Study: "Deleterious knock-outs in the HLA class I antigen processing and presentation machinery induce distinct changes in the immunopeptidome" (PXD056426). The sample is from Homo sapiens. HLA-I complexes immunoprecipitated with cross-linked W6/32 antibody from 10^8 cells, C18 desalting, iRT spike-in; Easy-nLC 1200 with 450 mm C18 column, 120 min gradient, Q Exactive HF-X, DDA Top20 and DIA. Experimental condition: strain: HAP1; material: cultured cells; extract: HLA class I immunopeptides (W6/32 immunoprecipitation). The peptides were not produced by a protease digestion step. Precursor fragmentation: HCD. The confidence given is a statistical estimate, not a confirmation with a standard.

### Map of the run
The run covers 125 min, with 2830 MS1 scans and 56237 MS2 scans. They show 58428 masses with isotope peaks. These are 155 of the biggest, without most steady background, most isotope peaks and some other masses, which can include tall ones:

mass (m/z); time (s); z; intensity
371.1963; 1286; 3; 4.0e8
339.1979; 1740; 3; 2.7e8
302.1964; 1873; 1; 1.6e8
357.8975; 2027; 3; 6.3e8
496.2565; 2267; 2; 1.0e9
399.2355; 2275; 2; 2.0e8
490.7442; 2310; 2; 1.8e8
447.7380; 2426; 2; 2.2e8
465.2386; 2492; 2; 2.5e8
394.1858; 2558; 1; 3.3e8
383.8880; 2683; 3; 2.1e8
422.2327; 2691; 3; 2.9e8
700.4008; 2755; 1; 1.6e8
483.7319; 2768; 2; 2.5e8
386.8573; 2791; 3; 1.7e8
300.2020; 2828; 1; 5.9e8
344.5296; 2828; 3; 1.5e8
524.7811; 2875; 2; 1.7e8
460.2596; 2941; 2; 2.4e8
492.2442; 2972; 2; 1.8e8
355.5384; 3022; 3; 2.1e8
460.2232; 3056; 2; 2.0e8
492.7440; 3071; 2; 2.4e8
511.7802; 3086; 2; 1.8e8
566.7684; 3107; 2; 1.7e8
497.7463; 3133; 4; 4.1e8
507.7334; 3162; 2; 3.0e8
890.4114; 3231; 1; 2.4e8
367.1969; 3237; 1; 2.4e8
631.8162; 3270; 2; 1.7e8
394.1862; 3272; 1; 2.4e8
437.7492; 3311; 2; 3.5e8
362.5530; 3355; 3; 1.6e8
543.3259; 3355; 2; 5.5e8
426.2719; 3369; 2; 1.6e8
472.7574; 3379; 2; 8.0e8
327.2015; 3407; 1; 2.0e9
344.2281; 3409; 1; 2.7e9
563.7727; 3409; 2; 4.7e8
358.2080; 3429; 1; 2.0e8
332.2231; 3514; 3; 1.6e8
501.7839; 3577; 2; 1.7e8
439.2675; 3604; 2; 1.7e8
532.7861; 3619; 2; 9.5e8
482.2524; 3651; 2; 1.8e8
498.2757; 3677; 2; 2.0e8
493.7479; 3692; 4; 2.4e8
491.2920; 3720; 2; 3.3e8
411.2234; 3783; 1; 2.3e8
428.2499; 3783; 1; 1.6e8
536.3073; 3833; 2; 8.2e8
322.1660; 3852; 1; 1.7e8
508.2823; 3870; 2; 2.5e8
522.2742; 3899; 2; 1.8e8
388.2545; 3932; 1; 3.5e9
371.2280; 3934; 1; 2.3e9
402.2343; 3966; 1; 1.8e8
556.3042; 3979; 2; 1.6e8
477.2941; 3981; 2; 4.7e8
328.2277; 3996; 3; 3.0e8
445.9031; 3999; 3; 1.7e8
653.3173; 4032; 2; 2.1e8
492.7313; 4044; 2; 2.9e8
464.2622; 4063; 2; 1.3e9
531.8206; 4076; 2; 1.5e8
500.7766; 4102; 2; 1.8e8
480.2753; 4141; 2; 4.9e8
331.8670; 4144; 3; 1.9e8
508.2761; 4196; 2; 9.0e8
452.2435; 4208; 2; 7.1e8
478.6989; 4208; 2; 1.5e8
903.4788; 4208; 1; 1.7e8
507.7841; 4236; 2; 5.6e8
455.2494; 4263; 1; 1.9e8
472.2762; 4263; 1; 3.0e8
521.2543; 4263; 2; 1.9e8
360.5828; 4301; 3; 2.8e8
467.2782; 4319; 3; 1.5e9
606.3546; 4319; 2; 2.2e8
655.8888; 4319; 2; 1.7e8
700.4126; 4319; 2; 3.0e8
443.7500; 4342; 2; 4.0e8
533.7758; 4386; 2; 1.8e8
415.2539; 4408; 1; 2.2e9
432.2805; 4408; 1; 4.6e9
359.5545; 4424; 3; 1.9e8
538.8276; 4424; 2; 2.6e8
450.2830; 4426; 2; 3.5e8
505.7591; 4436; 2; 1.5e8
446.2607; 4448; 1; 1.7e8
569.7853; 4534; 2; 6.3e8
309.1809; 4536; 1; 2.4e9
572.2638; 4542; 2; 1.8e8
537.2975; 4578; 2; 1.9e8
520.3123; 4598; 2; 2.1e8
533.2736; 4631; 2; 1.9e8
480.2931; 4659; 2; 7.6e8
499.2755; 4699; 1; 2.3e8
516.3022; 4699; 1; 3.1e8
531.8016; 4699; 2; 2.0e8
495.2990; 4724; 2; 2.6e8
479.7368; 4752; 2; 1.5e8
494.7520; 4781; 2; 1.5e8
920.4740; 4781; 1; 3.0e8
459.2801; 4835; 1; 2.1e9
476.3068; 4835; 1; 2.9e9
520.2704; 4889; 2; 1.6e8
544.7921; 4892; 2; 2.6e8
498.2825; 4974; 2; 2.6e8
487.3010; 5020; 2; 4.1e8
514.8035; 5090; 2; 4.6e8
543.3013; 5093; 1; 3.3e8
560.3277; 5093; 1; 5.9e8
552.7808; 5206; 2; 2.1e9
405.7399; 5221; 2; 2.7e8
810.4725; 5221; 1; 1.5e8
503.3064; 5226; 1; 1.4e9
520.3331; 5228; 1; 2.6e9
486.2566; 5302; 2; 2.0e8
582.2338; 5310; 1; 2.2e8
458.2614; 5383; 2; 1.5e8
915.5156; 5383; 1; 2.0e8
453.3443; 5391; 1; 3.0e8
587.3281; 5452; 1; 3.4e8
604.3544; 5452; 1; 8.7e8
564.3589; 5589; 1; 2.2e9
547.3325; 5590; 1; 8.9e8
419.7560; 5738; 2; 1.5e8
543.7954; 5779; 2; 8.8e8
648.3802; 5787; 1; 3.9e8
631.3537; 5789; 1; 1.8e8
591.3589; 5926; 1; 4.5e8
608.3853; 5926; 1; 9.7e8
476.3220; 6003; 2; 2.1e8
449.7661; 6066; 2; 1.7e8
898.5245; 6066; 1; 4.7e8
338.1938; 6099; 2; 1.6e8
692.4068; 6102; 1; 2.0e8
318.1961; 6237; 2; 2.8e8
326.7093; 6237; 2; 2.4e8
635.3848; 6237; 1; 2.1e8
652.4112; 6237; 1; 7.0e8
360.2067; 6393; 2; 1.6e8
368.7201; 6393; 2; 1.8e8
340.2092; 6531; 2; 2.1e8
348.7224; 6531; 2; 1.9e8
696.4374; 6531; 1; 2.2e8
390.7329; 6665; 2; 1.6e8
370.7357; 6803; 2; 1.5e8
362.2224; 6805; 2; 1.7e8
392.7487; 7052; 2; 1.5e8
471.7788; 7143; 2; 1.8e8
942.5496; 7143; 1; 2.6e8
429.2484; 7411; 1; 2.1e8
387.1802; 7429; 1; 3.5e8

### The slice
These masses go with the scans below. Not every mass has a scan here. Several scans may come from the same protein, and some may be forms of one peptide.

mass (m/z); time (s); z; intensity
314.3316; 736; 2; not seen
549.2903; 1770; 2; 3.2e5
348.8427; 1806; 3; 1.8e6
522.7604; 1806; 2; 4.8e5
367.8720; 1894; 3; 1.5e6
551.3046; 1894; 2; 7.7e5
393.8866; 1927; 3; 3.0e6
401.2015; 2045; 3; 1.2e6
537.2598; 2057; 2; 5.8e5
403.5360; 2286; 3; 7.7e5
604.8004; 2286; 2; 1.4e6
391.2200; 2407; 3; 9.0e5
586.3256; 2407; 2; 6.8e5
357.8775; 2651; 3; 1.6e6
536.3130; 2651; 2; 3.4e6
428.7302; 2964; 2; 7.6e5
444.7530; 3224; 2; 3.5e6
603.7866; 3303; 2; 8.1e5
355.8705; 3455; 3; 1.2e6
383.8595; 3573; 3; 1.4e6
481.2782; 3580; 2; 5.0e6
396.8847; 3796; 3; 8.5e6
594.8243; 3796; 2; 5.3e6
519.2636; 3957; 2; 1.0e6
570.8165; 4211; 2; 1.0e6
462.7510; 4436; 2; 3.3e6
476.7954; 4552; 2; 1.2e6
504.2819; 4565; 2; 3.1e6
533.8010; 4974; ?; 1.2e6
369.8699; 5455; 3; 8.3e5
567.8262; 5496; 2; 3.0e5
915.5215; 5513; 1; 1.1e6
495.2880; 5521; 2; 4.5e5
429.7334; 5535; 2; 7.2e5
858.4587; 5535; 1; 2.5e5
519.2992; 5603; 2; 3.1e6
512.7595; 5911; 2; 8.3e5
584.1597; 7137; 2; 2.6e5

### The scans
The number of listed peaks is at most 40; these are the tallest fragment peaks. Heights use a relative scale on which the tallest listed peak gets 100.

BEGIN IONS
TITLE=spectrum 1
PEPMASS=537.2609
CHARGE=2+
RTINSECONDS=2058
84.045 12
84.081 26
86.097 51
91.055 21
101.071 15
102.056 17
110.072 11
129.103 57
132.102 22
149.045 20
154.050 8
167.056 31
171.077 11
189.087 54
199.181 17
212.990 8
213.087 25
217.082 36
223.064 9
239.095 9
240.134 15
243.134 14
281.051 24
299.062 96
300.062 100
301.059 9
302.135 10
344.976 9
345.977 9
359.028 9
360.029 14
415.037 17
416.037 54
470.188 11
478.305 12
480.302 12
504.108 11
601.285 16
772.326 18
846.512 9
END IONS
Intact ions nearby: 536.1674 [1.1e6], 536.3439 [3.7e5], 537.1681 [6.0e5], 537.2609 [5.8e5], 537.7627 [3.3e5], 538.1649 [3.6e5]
Best match: SEQKPENEL
Estimated probability: 0.90
Source protein: Probable JmjC domain-containing histone demethylation protein 2C (JMJD1C, Q15652)
Explained peaks:
- immonium E-H2O, 84.05
- immonium K-NH3, 84.08
- immonium L/I, 86.10
- immonium Q, 101.07
- immonium E, 102.06
- y1, 132.10
- a2, 189.09
- b2, 217.08
- y2-H2O, 243.13
- int PENE, 470.19
- y5, 601.29

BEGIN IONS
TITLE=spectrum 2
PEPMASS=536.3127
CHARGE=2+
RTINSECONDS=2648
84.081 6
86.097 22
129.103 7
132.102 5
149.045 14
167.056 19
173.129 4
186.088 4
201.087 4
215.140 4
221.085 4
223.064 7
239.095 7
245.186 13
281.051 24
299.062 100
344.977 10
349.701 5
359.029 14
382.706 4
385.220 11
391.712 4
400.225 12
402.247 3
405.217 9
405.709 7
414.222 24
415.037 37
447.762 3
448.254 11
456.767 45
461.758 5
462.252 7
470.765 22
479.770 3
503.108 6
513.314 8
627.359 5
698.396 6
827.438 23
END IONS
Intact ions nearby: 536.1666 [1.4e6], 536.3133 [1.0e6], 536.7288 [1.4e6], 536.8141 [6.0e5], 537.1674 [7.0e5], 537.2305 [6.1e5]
Best match: REVKNAEIL
Estimated probability: 0.99
Source protein: Kinesin-like protein KIF15 (KIF15, Q9NS87)
Explained peaks:
- immonium K-NH3, 84.08
- immonium L/I, 86.10
- y1, 132.10
- y2, 245.19
- b6²⁺, 349.70
- b3, 385.22
- b7-H2O²⁺, 405.22
- b7-NH3²⁺, 405.71
- b7²⁺, 414.22
- b8-H2O²⁺, 461.76
- b8-NH3²⁺, 462.25
- b8²⁺, 470.77
- b4, 513.31
- b5, 627.36
- b6, 698.40
- b7, 827.44

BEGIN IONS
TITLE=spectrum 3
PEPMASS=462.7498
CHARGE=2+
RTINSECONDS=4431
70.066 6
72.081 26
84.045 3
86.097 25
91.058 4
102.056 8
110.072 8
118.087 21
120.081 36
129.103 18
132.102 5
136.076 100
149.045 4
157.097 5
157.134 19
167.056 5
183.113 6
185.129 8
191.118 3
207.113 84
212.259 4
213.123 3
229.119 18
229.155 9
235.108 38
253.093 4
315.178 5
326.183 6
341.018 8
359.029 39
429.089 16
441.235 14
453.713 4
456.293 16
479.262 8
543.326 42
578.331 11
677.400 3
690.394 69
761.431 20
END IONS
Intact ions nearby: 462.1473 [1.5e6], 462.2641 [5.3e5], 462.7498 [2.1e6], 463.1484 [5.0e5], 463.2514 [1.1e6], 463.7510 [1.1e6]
Best match: YAFSARPL
Estimated probability: 0.99
Source protein: Glutathione peroxidase 1 (GPX1, P07203)
Explained peaks:
- immonium P, 70.07
- immonium L/I, 86.10
- immonium F, 120.08
- y1, 132.10
- immonium Y, 136.08
- a2, 207.11
- y2, 229.16
- b2, 235.11
- int SAR, 315.18
- y4, 456.29
- y5, 543.33
- y6, 690.39
- y7, 761.43

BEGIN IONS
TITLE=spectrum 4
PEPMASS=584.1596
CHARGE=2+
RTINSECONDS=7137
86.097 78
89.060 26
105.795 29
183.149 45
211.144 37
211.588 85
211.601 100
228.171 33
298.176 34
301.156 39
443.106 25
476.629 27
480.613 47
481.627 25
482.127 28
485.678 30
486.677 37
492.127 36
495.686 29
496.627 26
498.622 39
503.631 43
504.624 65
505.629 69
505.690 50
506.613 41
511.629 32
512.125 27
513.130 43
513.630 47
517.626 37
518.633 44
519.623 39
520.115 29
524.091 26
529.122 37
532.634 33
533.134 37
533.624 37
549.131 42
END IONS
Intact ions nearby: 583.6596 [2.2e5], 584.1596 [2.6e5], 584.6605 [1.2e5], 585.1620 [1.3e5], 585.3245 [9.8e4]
Best match: no reliable match

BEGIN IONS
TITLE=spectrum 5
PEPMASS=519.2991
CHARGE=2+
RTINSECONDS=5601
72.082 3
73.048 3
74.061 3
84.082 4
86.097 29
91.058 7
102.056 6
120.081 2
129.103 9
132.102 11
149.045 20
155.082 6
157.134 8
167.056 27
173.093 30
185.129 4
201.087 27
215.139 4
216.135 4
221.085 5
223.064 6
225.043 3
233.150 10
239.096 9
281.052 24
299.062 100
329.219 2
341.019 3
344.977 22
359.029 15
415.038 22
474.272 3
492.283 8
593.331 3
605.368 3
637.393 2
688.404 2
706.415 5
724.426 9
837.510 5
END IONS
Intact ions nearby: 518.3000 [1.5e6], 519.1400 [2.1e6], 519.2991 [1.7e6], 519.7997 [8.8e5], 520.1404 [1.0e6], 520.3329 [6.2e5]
Best match: AEISKYLTL
Estimated probability: 0.99
Source protein: ADP-ribosylation factor-like protein 5B (ARL5B, Q96KC2)
Explained peaks:
- immonium T, 74.06
- immonium K-NH3, 84.08
- immonium L/I, 86.10
- immonium E, 102.06
- y1, 132.10
- a2, 173.09
- b2, 201.09
- y2-H2O, 215.14
- y2, 233.15
- int ISK, 329.22
- int ISKY, 492.28
- y5, 637.39
- y6-H2O, 706.42
- y6, 724.43
- y7, 837.51

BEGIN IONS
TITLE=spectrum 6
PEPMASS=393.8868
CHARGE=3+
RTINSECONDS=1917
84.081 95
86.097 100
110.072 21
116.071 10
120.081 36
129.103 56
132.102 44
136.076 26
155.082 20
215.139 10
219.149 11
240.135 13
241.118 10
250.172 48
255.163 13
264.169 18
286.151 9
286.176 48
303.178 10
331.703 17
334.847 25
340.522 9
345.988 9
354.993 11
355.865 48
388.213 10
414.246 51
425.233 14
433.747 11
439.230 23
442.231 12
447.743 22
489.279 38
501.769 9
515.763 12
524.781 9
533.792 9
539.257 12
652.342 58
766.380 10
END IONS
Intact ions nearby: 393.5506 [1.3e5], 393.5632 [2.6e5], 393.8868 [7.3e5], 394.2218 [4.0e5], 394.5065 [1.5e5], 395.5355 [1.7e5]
Best match: KEIETRHPGL
Estimated probability: 0.60
Lower-ranked matches: other (0.40)
Source protein: Molybdopterin synthase sulfur carrier subunit (MOCS2, O96033), if the peptide is right
Explained peaks:
- immonium K-NH3, 84.08
- immonium L/I, 86.10
- immonium H, 110.07
- y1, 132.10
- b2-H2O, 240.14
- b2-NH3, 241.12
- y3, 286.18
- precursor-NH3³⁺, 388.21
- b7-NH3²⁺, 439.23
- b7²⁺, 447.74
- b9²⁺, 524.78

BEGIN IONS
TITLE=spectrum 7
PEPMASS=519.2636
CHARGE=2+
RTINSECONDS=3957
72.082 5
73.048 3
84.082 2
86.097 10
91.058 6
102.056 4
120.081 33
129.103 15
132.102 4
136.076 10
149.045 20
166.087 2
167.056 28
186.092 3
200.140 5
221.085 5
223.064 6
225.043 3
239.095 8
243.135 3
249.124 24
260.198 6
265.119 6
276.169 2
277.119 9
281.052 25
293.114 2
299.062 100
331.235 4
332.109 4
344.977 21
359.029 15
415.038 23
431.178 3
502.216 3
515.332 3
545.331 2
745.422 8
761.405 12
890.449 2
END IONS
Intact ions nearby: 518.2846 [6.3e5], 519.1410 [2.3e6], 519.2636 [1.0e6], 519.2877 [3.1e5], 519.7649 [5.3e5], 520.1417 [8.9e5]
Best match: FESEDVAKI
Estimated probability: 0.99
Source protein: MKI67 FHA domain-interacting nucleolar phosphoprotein (NIFK, Q9BYG3)
Explained peaks:
- immonium V, 72.08
- immonium K-NH3, 84.08
- immonium L/I, 86.10
- immonium E, 102.06
- immonium F, 120.08
- y1, 132.10
- a2, 249.12
- y2, 260.20
- b2, 277.12
- y3, 331.24
- int SED, 332.11
- int SEDV, 431.18
- y5, 545.33
- y7, 761.41
- y8, 890.45

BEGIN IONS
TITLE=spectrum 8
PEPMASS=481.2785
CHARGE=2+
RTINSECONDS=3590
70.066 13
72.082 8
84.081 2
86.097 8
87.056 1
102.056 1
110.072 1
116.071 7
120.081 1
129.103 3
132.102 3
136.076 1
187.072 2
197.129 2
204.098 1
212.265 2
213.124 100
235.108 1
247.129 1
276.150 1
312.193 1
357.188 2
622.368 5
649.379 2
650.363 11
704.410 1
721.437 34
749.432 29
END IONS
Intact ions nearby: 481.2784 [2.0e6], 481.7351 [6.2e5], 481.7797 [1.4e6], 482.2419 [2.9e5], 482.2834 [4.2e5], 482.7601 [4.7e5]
Best match: REAPPVVPP
Estimated probability: 0.99
Source protein: Mitotic checkpoint serine/threonine-protein kinase BUB1 (BUB1, O43683)
Explained peaks:
- immonium P, 70.07
- immonium V, 72.08
- immonium E, 102.06
- y1, 116.07
- int PV, 197.13
- y2, 213.12
- b5²⁺, 276.15
- y3, 312.19
- b3, 357.19
- a6, 622.37
- b6, 650.36
- a7, 721.44
- b7, 749.43

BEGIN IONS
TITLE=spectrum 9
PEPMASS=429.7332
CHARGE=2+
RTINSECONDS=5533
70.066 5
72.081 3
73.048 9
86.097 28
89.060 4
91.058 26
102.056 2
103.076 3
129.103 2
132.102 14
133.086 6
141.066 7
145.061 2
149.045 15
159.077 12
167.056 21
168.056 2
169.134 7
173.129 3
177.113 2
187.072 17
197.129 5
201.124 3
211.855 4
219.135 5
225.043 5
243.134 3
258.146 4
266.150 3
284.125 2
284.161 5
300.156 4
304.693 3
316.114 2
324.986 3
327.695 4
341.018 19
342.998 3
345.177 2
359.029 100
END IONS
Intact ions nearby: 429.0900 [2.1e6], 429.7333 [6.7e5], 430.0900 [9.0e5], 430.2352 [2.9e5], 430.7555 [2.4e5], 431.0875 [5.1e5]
Best match: GEPVSLGSL
Estimated probability: 0.95
Source protein: Glutathione peroxidase 1 (GPX1, P07203)
Explained peaks:
- immonium P, 70.07
- immonium V, 72.08
- immonium L/I, 86.10
- immonium E, 102.06
- y1, 132.10
- a2, 159.08
- b2, 187.07
- y2-H2O, 201.12
- y2, 219.14
- y3-H2O, 258.15
- int PVS-H2O, 266.15
- b3, 284.13
- int PVS, 284.16
- int SLGS, 345.18

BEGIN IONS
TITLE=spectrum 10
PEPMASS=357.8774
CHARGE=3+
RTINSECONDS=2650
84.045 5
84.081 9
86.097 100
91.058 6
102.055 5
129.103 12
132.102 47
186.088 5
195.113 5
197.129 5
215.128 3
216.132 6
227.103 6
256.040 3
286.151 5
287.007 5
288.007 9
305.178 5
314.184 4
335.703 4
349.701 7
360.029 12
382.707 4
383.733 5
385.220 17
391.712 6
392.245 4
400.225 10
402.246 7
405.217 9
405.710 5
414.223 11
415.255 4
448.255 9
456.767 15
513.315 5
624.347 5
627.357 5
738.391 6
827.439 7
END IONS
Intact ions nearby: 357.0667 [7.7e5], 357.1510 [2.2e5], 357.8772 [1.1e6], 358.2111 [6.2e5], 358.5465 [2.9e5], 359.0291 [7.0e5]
The same neutral mass as scan 2, at another charge and at about the same time. The peaks in common include scan 2's b3, b4, b5, b6²⁺, b7, b7²⁺ and y1.
Best match: REVKNAEIL
Estimated probability: 0.99
Source protein: Kinesin-like protein KIF15 (KIF15, Q9NS87)
Explained peaks:
- immonium E-H2O, 84.05
- immonium K-NH3, 84.08
- immonium L/I, 86.10
- immonium E, 102.06
- y1, 132.10
- int NA, 186.09
- b2, 286.15
- b5-H2O²⁺, 305.18
- b5²⁺, 314.18
- b6²⁺, 349.70
- b3, 385.22
- b7-H2O²⁺, 405.22
- b7-NH3²⁺, 405.71
- b7²⁺, 414.22
- b4, 513.32
- b5, 627.36
- b7, 827.44

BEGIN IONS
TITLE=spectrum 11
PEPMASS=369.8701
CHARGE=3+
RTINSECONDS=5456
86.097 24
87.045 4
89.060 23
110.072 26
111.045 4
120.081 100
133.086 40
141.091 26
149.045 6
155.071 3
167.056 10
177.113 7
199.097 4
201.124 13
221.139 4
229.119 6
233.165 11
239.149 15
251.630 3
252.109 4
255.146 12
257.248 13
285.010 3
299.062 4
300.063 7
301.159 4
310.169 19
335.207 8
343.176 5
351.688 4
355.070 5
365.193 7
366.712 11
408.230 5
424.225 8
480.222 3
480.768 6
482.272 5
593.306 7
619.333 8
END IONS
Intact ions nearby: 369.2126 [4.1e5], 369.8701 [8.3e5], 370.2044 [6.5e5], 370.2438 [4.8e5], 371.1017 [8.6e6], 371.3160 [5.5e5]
Best match: FLDIHNIHV
Estimated probability: 0.99
Source protein: Phosphatidylinositol-3,5-bisphosphate 3-phosphatase MTMR2 (MTMR2, Q13614) (or a close relative)
Explained peaks:
- immonium L/I, 86.10
- immonium H, 110.07
- immonium F, 120.08
- int LD-CO, 201.12
- int LD, 229.12
- a2, 233.17
- int HN, 252.11
- y2, 255.15
- y5²⁺, 310.17
- int IHN, 365.19
- y6²⁺, 366.71
- y7²⁺, 424.23
- int DIHN, 480.22
- y8²⁺, 480.77
- y4, 482.27
- y5, 619.33

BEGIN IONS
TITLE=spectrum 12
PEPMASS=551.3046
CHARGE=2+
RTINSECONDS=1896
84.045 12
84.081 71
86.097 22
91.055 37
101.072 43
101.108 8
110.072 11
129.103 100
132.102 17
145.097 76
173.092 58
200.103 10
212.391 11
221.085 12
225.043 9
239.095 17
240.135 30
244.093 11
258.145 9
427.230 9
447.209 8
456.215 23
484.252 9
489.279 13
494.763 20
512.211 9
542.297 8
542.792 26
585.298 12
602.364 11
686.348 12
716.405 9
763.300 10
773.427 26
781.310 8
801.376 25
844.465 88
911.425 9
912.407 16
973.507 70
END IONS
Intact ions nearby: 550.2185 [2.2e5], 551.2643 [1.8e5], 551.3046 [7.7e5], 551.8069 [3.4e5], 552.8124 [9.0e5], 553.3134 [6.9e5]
Best match: KEAGNINRSL
Estimated probability: 0.99
Source protein: Kinesin-like protein KIF15 (KIF15, Q9NS87)
Explained peaks:
- immonium E-H2O, 84.05
- immonium K-NH3, 84.08
- immonium L/I, 86.10
- a1, 101.11
- y1, 132.10
- b2-H2O, 240.14
- b2, 258.15
- y4, 489.28
- precursor-H2O²⁺, 542.30
- precursor-NH3²⁺, 542.79
- y5, 602.36
- y6, 716.41
- y7, 773.43
- y8, 844.47
- y9, 973.51
Apparently also in the isolation window: TAQDTTGHSAL (2+, m/z 551.26): b2 173.09, y4 427.23, y5 484.25, y6 585.30, y7 686.35, y8 801.38

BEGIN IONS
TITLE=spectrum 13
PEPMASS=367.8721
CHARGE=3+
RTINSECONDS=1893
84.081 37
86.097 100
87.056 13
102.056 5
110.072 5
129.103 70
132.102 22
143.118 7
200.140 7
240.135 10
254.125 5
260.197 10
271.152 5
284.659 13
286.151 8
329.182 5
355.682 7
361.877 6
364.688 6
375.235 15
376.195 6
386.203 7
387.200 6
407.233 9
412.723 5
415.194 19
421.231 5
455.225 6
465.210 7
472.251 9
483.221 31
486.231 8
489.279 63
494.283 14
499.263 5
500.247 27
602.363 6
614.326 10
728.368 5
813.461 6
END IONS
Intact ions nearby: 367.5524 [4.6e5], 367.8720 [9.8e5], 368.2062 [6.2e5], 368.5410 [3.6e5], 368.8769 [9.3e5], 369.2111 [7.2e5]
The same neutral mass as scan 12, in a different charge state and at about the same time. The peaks in common include that scan's y1, y4 and y5.
Best match: KEAGNINRSL
Estimated probability: 0.99
Source protein: Kinesin-like protein KIF15 (KIF15, Q9NS87)
Explained peaks:
- immonium K-NH3, 84.08
- immonium L/I, 86.10
- immonium N, 87.06
- immonium E, 102.06
- y1, 132.10
- b2-H2O, 240.14
- int NR, 271.15
- b3, 329.18
- y3, 375.24
- b4, 386.20
- y4-NH3, 472.25
- b5-NH3, 483.22
- y4, 489.28
- b5, 500.25
- y5, 602.36
Apparently also in the isolation window: REEAKNIKL (3+, m/z 367.55): y2 260.20, b2 286.15, b3 415.19, b4 486.23, b5 614.33, b6 728.37

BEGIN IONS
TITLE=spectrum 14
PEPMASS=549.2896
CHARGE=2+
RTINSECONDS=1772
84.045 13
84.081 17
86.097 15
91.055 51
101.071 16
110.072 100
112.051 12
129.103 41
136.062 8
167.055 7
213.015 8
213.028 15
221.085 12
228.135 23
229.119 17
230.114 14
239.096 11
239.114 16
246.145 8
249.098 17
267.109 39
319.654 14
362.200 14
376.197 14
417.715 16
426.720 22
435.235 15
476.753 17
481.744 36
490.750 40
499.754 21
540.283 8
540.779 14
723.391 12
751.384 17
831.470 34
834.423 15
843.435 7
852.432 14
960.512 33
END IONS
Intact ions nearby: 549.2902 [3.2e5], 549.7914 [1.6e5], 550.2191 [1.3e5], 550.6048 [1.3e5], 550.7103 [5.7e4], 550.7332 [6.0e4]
Best match: HESRQITQV
Estimated probability: 0.99
Source protein: Serine/threonine-protein phosphatase 4 catalytic subunit (PPP4C, P60510) (or a close relative)
Explained peaks:
- immonium E-H2O, 84.05
- immonium L/I, 86.10
- immonium Q, 101.07
- immonium H, 110.07
- y2-H2O, 228.14
- y2-NH3, 229.12
- int TQ, 230.11
- a2, 239.11
- y2, 246.15
- b2-H2O, 249.10
- b2, 267.11
- b5²⁺, 319.65
- b6²⁺, 376.20
- b7-H2O²⁺, 417.72
- b7²⁺, 426.72
- b8-H2O²⁺, 481.74
- b8²⁺, 490.75
- precursor-H2O²⁺, 540.28
- precursor-NH3²⁺, 540.78
- a6, 723.39
- b6, 751.38
- y7, 831.47
- b7-H2O, 834.42
- b7, 852.43
- y8, 960.51

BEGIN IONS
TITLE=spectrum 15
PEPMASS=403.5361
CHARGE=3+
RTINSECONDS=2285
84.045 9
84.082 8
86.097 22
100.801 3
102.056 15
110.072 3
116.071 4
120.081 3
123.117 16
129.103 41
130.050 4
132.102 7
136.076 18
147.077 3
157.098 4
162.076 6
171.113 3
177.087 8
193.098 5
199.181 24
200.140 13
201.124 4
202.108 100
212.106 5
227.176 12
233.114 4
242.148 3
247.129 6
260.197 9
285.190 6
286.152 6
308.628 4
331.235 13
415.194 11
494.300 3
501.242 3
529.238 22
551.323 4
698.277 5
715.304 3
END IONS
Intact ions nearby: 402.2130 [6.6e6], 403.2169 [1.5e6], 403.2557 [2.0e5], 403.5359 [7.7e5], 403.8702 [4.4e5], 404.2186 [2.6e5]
Best match: REENEGYAKL
Estimated probability: 0.99
Source protein: THO complex subunit 2 (THOC2, Q8NI27)
Explained peaks:
- immonium E-H2O, 84.05
- immonium K-NH3, 84.08
- immonium L/I, 86.10
- immonium E, 102.06
- y1, 132.10
- immonium Y, 136.08
- y2, 260.20
- b2, 286.15
- y3, 331.24
- b3, 415.19
- y4, 494.30
- a4, 501.24
- b4, 529.24
- y5, 551.32
- b6-NH3, 698.28
- b6, 715.30

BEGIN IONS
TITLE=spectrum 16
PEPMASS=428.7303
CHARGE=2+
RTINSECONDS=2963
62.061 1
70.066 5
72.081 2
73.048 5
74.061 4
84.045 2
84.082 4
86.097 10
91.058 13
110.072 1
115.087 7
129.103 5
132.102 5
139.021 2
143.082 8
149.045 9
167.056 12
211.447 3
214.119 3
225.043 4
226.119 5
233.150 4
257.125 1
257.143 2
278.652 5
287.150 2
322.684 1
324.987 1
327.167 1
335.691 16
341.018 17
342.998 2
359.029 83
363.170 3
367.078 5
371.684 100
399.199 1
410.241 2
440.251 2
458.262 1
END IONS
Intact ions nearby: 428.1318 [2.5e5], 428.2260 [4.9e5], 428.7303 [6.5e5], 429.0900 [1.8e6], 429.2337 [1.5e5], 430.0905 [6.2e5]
Best match: AAAANPQTL
Estimated probability: 0.90
Source protein: Probable JmjC domain-containing histone demethylation protein 2C (JMJD1C, Q15652)
Explained peaks:
- immonium P, 70.07
- immonium T, 74.06
- immonium Q-NH3, 84.05
- immonium L/I, 86.10
- a2, 115.09
- y1, 132.10
- b2, 143.08
- b3, 214.12
- y2, 233.15
- b5, 399.20
- y4-H2O, 440.25
- y4, 458.26

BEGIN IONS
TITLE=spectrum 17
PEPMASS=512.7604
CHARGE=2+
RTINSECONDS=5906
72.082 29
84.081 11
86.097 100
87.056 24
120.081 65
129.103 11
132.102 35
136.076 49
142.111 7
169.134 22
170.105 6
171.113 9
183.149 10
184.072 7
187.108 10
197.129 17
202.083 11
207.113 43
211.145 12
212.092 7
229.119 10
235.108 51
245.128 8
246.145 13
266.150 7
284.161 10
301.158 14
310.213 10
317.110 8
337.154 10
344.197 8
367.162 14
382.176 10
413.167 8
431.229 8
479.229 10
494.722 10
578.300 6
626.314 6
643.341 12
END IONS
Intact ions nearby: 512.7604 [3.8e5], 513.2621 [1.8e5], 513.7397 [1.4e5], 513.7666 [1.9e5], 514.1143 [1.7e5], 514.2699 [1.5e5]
Best match: YAFPVSNNL
Estimated probability: 0.99
Source protein: Phosphatidylinositol-3,5-bisphosphate 3-phosphatase MTMR2 (MTMR2, Q13614)
Explained peaks:
- immonium V, 72.08
- immonium L/I, 86.10
- immonium N, 87.06
- immonium F, 120.08
- y1, 132.10
- immonium Y, 136.08
- int PV-CO, 169.13
- int SN-H2O, 184.07
- int VS, 187.11
- int PV, 197.13
- int SN, 202.08
- a2, 207.11
- y2-NH3, 229.12
- b2, 235.11
- int FP, 245.13
- y2, 246.15
- int PVS-H2O, 266.15
- int PVS, 284.16
- int FPV, 344.20
- b3, 382.18
- int FPVS, 431.23
- b4, 479.23
- b5, 578.30
- y6-NH3, 626.31
- y6, 643.34

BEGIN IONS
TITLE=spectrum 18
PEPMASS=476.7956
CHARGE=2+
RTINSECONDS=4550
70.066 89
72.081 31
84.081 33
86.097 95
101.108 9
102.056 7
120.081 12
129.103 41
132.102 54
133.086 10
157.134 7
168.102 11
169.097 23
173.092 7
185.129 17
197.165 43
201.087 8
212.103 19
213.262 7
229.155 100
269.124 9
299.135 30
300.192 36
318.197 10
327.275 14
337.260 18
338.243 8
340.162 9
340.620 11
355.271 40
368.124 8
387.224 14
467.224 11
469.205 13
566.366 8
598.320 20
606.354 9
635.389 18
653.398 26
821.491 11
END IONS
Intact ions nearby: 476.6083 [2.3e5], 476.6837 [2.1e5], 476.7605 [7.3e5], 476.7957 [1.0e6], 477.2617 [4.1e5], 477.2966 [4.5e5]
Best match: KILPNSPAL
Estimated probability: 0.99
Source protein: ATM interactor (ATMIN, O43313)
Explained peaks:
- immonium P, 70.07
- immonium K-NH3, 84.08
- immonium L/I, 86.10
- a1, 101.11
- y1, 132.10
- int PA, 169.10
- y2-H2O, 185.13
- int PN, 212.10
- int PNS, 299.14
- y3, 300.19
- b6-H2O²⁺, 318.20
- a3, 327.28
- b3-H2O, 337.26
- b3-NH3, 338.24
- b3, 355.27
- y4, 387.22
- int PNSPA, 467.22
- b5, 566.37
- y6, 598.32
- b6-H2O, 635.39
- b6, 653.40
- b8, 821.49

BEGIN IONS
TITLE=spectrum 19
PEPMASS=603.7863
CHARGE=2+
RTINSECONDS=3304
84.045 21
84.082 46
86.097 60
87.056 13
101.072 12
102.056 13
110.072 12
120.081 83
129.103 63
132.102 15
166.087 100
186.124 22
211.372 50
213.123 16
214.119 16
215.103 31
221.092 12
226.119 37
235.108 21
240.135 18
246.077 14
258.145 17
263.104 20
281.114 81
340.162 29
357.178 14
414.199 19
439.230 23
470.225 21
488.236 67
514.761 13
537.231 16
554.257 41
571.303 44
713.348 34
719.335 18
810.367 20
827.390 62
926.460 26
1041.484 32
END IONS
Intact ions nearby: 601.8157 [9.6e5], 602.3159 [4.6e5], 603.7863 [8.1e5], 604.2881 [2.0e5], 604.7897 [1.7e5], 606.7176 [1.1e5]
Best match: KETEPQNVDF
Estimated probability: 0.99
Source protein: Pleckstrin homology domain-containing family A member 5 (PLEKHA5, Q9HAU0)
Explained peaks:
- immonium E-H2O, 84.05
- immonium K-NH3, 84.08
- immonium N, 87.06
- immonium Q, 101.07
- immonium E, 102.06
- immonium F, 120.08
- y1, 166.09
- int NV-CO, 186.12
- int NV, 214.12
- int VD, 215.10
- int PQ, 226.12
- b2-H2O, 240.14
- b2, 258.15
- y2-H2O, 263.10
- y2, 281.11
- int PQN, 340.16
- b6²⁺, 357.18
- b7²⁺, 414.20
- int PQNV, 439.23
- b4-H2O, 470.23
- b4, 488.24
- int PQNVD, 554.26
- b6, 713.35
- y6, 719.34
- b7-NH3, 810.37
- b7, 827.39
- b8, 926.46
- b9, 1041.48

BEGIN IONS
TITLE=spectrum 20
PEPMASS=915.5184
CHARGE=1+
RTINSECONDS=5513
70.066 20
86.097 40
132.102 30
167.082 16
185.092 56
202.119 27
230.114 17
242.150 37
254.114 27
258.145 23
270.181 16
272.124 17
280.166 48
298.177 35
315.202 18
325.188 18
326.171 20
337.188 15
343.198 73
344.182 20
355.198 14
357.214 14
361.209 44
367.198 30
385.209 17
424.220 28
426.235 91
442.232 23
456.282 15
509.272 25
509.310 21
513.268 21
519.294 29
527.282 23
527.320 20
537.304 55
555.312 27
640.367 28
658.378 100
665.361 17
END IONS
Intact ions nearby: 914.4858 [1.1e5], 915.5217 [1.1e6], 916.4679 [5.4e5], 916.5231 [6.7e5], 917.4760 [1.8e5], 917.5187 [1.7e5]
Best match: GLSPSIQTL
Estimated probability: 0.99
Source protein: Serine/threonine-protein phosphatase 4 catalytic subunit (PPP4C, P60510)
Explained peaks:
- immonium P, 70.07
- immonium L/I, 86.10
- y1, 132.10
- int SPS-H2O, 254.11
- b3, 258.15
- int SPS, 272.12
- int LSP-H2O, 280.17
- int LSP, 298.18
- b4-H2O, 337.19
- y3-H2O, 343.20
- b4, 355.20
- y3, 361.21
- int LSPS, 385.21
- b5-H2O, 424.22
- int PSIQ, 426.24
- b5, 442.23
- y4-H2O, 456.28
- int PSIQT, 527.28
- a6, 527.32
- b6-H2O, 537.30
- b6, 555.31
- y6-H2O, 640.37
- y6, 658.38
- b7-H2O, 665.36

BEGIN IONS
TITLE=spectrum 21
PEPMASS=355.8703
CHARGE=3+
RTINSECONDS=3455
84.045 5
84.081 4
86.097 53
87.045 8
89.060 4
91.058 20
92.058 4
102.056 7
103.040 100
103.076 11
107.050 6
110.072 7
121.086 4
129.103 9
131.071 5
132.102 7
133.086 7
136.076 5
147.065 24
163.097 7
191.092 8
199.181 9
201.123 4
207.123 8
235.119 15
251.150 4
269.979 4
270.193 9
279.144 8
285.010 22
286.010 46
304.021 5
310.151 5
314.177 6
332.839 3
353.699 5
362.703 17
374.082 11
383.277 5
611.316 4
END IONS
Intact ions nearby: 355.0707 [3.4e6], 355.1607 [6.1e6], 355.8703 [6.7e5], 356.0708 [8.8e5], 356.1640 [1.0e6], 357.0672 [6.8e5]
Best match: LLDPHTEKL
Estimated probability: 0.90
Source protein: Carbohydrate sulfotransferase 12 (CHST12, Q9NRB3)
Explained peaks:
- immonium E-H2O, 84.05
- immonium K-NH3, 84.08
- immonium L/I, 86.10
- immonium E, 102.06
- immonium H, 110.07
- y1, 132.10
- a2, 199.18
- y5²⁺, 314.18
- y6-H2O²⁺, 353.70
- y6²⁺, 362.70

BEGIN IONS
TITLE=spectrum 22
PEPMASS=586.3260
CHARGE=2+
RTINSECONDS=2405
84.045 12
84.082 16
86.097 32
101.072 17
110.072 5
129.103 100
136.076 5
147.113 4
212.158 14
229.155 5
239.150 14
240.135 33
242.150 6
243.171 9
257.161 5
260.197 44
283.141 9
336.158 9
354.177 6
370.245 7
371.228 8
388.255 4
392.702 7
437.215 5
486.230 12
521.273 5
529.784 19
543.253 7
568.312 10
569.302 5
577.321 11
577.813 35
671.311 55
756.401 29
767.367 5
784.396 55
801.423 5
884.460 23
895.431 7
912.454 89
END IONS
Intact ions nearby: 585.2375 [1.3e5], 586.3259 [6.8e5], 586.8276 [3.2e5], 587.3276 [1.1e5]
Best match: REAEGQLQKL
Estimated probability: 0.99
Source protein: Plectin (PLEC, Q15149)
Explained peaks:
- immonium E-H2O, 84.05
- immonium K-NH3, 84.08
- immonium L/I, 86.10
- immonium Q, 101.07
- int QL, 242.15
- y2-NH3, 243.17
- int QK, 257.16
- y2, 260.20
- b6²⁺, 336.16
- y3-H2O, 370.25
- y3-NH3, 371.23
- y3, 388.26
- b7²⁺, 392.70
- b4, 486.23
- b5, 543.25
- precursor-H2O²⁺, 577.32
- precursor-NH3²⁺, 577.81
- b6, 671.31
- a7, 756.40
- b7-NH3, 767.37
- b7, 784.40
- a8, 884.46
- b8-NH3, 895.43
- b8, 912.45

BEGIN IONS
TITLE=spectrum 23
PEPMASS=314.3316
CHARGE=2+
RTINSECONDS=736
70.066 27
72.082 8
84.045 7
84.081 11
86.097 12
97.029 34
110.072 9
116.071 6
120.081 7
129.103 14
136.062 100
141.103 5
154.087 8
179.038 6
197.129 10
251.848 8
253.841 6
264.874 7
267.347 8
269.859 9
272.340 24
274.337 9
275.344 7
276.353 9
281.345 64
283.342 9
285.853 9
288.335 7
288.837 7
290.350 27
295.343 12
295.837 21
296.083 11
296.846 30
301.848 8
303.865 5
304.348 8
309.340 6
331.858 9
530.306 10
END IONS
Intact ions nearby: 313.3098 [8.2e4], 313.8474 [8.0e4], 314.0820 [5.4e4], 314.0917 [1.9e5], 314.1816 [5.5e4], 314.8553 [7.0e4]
Best match: unassigned

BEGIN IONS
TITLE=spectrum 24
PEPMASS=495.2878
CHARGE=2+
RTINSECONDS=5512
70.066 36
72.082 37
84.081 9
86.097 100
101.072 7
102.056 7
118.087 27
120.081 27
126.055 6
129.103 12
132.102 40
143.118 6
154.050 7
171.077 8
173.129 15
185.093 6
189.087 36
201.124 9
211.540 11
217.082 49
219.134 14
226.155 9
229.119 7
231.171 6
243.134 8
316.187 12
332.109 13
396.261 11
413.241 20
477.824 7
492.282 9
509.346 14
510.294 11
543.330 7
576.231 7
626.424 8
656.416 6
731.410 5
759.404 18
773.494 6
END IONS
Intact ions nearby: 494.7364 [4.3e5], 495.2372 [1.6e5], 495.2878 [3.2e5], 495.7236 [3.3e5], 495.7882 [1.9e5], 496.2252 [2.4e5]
Best match: SEFPKGIIV
Estimated probability: 0.98
Source protein: Fatty acid CoA ligase Acsl3 (ACSL3, O95573)
Explained peaks:
- immonium P, 70.07
- immonium V, 72.08
- immonium K-NH3, 84.08
- immonium L/I, 86.10
- immonium E, 102.06
- y1, 118.09
- immonium F, 120.08
- a2, 189.09
- b2, 217.08
- int PK, 226.16
- y2, 231.17
- int PKGI, 396.26
- int PKGII, 509.35
- y6, 626.42
- a7, 731.41
- b7, 759.40
- y7, 773.49
Apparently also in the isolation window: SEDFPPPSL (2+, m/z 494.74): y1 132.10, y2 219.13, y3 316.19, b3 332.11, y4 413.24, y5 510.29, b5 576.23

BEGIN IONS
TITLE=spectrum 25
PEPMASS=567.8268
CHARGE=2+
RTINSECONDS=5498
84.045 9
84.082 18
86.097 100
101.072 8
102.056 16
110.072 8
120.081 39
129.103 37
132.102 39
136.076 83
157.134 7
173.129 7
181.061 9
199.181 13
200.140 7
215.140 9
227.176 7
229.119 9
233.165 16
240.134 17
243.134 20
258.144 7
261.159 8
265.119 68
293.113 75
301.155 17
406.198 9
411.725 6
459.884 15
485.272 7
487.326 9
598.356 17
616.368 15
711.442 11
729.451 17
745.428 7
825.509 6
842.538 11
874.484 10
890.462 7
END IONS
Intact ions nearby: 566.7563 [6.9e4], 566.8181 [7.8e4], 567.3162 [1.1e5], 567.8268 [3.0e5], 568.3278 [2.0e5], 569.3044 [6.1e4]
Best match: YEIIEKNLL
Estimated probability: 0.99
Source protein: Phospholipid-transporting ATPase IB (ATP8A2, Q9NTI2)
Explained peaks:
- immonium E-H2O, 84.05
- immonium K-NH3, 84.08
- immonium L/I, 86.10
- immonium E, 102.06
- y1, 132.10
- immonium Y, 136.08
- int EI-CO, 215.14
- y2-H2O, 227.18
- int EK-H2O, 240.13
- int EI, 243.13
- int EK, 258.14
- a2, 265.12
- b2, 293.11
- b3, 406.20
- int IEKN, 485.27
- y4, 487.33
- y5-H2O, 598.36
- y5, 616.37
- y6-H2O, 711.44
- y6, 729.45
- y7-NH3, 825.51
- y7, 842.54
- b7, 890.46

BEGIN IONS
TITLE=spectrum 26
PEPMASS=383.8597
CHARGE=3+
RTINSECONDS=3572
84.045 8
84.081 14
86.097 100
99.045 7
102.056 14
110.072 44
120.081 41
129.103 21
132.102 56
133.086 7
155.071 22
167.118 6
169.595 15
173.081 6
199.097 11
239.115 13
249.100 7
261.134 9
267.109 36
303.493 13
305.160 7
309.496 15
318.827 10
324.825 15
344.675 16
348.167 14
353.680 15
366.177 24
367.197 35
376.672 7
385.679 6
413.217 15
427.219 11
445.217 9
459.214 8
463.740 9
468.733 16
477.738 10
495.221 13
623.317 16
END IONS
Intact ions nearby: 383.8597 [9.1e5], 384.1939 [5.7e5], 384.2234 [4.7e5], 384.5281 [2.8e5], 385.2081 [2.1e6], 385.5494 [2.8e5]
Best match: HEVEKM(ox)FTL
Estimated probability: 0.99
Source protein: Vacuolar protein sorting-associated protein 33A (VPS33A, Q96AX1)
Explained peaks:
- immonium E-H2O, 84.05
- immonium K-NH3, 84.08
- immonium L/I, 86.10
- immonium E, 102.06
- immonium H, 110.07
- immonium F, 120.08
- y1, 132.10
- a2, 239.12
- b2-H2O, 249.10
- b2, 267.11
- b3-H2O, 348.17
- b3, 366.18
- b6-H2O²⁺, 376.67
- b6²⁺, 385.68
- b7²⁺, 459.21
- b4, 495.22
- b5, 623.32

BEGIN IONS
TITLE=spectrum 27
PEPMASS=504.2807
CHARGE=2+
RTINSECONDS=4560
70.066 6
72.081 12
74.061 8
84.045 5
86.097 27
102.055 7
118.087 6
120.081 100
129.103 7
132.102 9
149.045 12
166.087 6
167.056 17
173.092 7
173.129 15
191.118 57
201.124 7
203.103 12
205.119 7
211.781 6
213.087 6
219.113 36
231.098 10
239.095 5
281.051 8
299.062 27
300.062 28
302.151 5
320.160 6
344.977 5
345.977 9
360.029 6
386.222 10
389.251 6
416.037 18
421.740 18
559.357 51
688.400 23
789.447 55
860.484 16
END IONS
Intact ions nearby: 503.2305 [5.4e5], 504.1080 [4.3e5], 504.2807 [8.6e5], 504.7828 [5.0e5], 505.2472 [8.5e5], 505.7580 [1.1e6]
Best match: FATEGLRTL
Estimated probability: 0.99
Source protein: Phospholipid-transporting ATPase IB (ATP8A2, Q9NTI2) (or a close relative)
Explained peaks:
- immonium T, 74.06
- immonium E-H2O, 84.05
- immonium L/I, 86.10
- immonium E, 102.06
- immonium F, 120.08
- y1, 132.10
- int AT, 173.09
- a2, 191.12
- int TE-CO, 203.10
- int TE-H2O, 213.09
- b2, 219.11
- int TE, 231.10
- b3-H2O, 302.15
- b3, 320.16
- y7-H2O²⁺, 386.22
- y3, 389.25
- y8-H2O²⁺, 421.74
- y5, 559.36
- y6, 688.40
- y7, 789.45
- y8, 860.48

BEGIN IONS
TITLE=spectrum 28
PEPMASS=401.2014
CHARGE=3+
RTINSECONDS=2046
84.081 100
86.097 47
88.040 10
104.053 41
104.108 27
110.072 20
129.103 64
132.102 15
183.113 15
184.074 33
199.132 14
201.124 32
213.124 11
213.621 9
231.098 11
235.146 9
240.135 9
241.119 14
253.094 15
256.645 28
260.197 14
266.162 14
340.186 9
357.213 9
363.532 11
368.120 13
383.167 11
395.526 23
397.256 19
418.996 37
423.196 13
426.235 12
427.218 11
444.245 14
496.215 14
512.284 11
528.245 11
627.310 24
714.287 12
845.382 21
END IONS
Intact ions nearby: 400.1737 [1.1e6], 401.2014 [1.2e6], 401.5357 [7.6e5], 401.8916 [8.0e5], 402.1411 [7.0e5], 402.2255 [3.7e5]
Best match: KEVSMDDHKL
Estimated probability: 0.99
Source protein: Sodium/potassium-transporting ATPase subunit alpha-1 (ATP1A1, P05023)
Explained peaks:
- immonium K-NH3, 84.08
- immonium L/I, 86.10
- immonium D, 88.04
- immonium M, 104.05
- immonium H, 110.07
- y1, 132.10
- y3²⁺, 199.13
- b4-H2O²⁺, 213.62
- b2-H2O, 240.14
- b2-NH3, 241.12
- int DH, 253.09
- y4²⁺, 256.65
- y2, 260.20
- int HK, 266.16
- b3-NH3, 340.19
- b3, 357.21
- int DDH, 368.12
- precursor-NH3³⁺, 395.53
- y3, 397.26
- y7²⁺, 423.20
- b4-H2O, 426.24
- b4-NH3, 427.22
- b4, 444.25
- int DDHK, 496.22
- y4, 512.28
- y9-H2O²⁺, 528.25
- y5, 627.31
- y7, 845.38

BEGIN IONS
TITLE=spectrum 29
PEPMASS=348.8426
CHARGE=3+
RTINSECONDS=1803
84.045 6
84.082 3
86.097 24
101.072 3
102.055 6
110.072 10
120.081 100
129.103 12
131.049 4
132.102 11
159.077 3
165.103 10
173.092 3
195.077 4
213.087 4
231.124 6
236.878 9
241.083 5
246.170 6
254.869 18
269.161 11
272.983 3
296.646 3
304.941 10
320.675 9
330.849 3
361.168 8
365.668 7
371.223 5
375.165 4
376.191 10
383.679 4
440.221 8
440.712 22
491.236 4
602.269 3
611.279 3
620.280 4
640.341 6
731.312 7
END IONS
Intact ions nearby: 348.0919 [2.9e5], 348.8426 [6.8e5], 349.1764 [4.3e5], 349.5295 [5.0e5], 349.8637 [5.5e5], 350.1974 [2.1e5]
Best match: FQEGGEKHL
Estimated probability: 0.90
Source protein: THO complex subunit 2 (THOC2, Q8NI27)
Explained peaks:
- immonium E-H2O, 84.05
- immonium K-NH3, 84.08
- immonium L/I, 86.10
- immonium Q, 101.07
- immonium E, 102.06
- immonium H, 110.07
- immonium F, 120.08
- y1, 132.10
- y2, 269.16
- y6²⁺, 320.68
- y7-H2O²⁺, 376.19
- y8-H2O²⁺, 440.22
- y8-NH3²⁺, 440.71
- y6, 640.34

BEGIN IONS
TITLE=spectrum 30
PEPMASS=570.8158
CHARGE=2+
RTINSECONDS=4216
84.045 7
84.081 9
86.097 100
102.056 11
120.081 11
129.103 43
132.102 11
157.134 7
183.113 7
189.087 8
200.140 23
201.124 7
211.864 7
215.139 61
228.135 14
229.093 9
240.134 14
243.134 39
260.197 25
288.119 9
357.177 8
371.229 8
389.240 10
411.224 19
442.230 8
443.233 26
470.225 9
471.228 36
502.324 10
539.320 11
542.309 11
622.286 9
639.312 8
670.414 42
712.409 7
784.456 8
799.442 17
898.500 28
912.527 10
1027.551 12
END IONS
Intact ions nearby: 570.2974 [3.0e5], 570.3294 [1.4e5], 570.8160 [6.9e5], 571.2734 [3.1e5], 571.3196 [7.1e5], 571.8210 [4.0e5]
Best match: LENNPALEKL
Estimated probability: 0.99
Source protein: Putative ribosomal protein uL10-like (RPLP0P6, Q8NHW5) (or a close relative)
Explained peaks:
- immonium E-H2O, 84.05
- immonium K-NH3, 84.08
- immonium L/I, 86.10
- immonium E, 102.06
- y1, 132.10
- a2, 215.14
- int NN, 229.09
- b2, 243.13
- y2, 260.20
- b3, 357.18
- y3-H2O, 371.23
- y3, 389.24
- int PALE, 411.22
- y4, 502.32
- int PALEK, 539.32
- b6-NH3, 622.29
- b6, 639.31
- y6, 670.41
- y7, 784.46
- y8, 898.50
- y9, 1027.55

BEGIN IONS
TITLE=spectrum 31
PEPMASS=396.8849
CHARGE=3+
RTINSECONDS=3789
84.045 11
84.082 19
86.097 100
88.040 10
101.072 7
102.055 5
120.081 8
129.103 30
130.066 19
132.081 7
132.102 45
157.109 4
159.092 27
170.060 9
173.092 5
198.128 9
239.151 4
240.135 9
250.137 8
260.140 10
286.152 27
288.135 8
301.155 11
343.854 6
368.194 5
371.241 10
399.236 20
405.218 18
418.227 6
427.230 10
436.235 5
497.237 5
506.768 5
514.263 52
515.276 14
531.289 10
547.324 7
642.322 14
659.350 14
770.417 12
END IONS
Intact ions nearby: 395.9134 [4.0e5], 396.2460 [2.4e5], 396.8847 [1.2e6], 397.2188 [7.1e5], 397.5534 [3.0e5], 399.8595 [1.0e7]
Best match: RELDQKTWL
Estimated probability: 0.99
Source protein: Protein CEBPZOS (CEBPZOS, A8MTT3)
Explained peaks:
- immonium E-H2O, 84.05
- immonium K-NH3, 84.08
- immonium L/I, 86.10
- immonium D, 88.04
- immonium Q, 101.07
- immonium E, 102.06
- y1, 132.10
- immonium W, 159.09
- int TW-CO, 260.14
- b2, 286.15
- int TW, 288.14
- a3, 371.24
- b3, 399.24
- b7-H2O²⁺, 427.23
- b7²⁺, 436.24
- b4-NH3, 497.24
- b4, 514.26
- y4, 547.32
- b5, 642.32
- b6, 770.42

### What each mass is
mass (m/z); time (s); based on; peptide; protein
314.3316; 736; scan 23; unlabelled; -
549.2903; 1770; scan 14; HESRQITQV; PPP4C (or a close relative)
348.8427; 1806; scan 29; FQEGGEKHL; THOC2
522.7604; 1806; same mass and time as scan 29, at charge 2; FQEGGEKHL; THOC2
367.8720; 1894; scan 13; KEAGNINRSL; KIF15
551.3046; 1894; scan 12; KEAGNINRSL; KIF15
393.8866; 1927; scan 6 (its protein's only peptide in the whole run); KEIETRHPGL (uncertain); MOCS2, if the peptide is right (rests on one peptide)
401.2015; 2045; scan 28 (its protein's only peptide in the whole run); KEVSMDDHKL; ATP1A1 (rests on one peptide)
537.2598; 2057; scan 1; SEQKPENEL; JMJD1C
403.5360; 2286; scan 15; REENEGYAKL; THOC2
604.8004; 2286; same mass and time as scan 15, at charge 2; REENEGYAKL; THOC2
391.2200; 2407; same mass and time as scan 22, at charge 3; REAEGQLQKL; PLEC
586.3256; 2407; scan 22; REAEGQLQKL; PLEC
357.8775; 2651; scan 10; REVKNAEIL; KIF15
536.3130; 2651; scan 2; REVKNAEIL; KIF15
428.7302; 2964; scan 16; AAAANPQTL; JMJD1C
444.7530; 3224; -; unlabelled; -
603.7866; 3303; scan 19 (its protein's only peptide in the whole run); KETEPQNVDF; PLEKHA5 (rests on one peptide)
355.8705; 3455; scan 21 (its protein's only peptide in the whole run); LLDPHTEKL; CHST12 (rests on one peptide)
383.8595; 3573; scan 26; HEVEKM(ox)FTL; VPS33A
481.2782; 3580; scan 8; REAPPVVPP; BUB1
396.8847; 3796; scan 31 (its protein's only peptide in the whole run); RELDQKTWL; CEBPZOS (rests on one peptide)
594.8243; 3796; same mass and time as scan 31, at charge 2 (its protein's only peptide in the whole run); RELDQKTWL; CEBPZOS (rests on one peptide)
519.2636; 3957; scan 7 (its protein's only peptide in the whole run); FESEDVAKI; NIFK (rests on one peptide)
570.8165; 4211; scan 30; LENNPALEKL; RPLP0P6 (or a close relative)
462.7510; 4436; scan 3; YAFSARPL; GPX1
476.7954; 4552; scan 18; KILPNSPAL; ATMIN
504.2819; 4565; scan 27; FATEGLRTL; ATP8A2 (or a close relative)
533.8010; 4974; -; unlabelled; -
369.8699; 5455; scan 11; FLDIHNIHV; MTMR2 (or a close relative)
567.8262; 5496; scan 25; YEIIEKNLL; ATP8A2
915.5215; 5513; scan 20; GLSPSIQTL; PPP4C
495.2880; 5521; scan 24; SEFPKGIIV; ACSL3
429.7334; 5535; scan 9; GEPVSLGSL; GPX1
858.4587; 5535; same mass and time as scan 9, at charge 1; GEPVSLGSL; GPX1
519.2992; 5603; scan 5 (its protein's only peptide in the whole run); AEISKYLTL; ARL5B (rests on one peptide)
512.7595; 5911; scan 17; YAFPVSNNL; MTMR2
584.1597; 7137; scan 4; unlabelled; -

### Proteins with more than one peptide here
- Scans 1 and 16: 2 peptides of Probable JmjC domain-containing histone demethylation protein 2C (JMJD1C, Q15652). These scans cover residues 393-401 and 1128-1136 of its 2540 residues.
- Scans 2, 10, 12 and 13: 2 peptides of Kinesin-like protein KIF15 (KIF15, Q9NS87). These scans cover residues 283-292 and 1184-1192 of its 1388 residues.
- Scans 3 and 9: 2 peptides of Glutathione peroxidase 1 (GPX1, P07203). These scans cover residues 17-24 and 27-35 of its 203 residues.
- Scans 11 and 17: 2 peptides of Phosphatidylinositol-3,5-bisphosphate 3-phosphatase MTMR2 (MTMR2, Q13614). These scans cover residues 182-190 and 350-358 of its 643 residues. 1 of the peptides could also come from a close relative.
- Scans 14 and 20: 2 peptides of Serine/threonine-protein phosphatase 4 catalytic subunit (PPP4C, P60510). These scans cover residues 115-123 and 166-174 of its 307 residues. 1 of the peptides could also come from a close relative.
- Scans 15 and 29: 2 peptides of THO complex subunit 2 (THOC2, Q8NI27). These scans cover residues 166-175 and 755-763 of its 1593 residues.
- Scans 25 and 27: 2 peptides of Phospholipid-transporting ATPase IB (ATP8A2, Q9NTI2). These scans cover residues 619-627 and 664-672 of its 1188 residues. 1 of the peptides could also come from a close relative.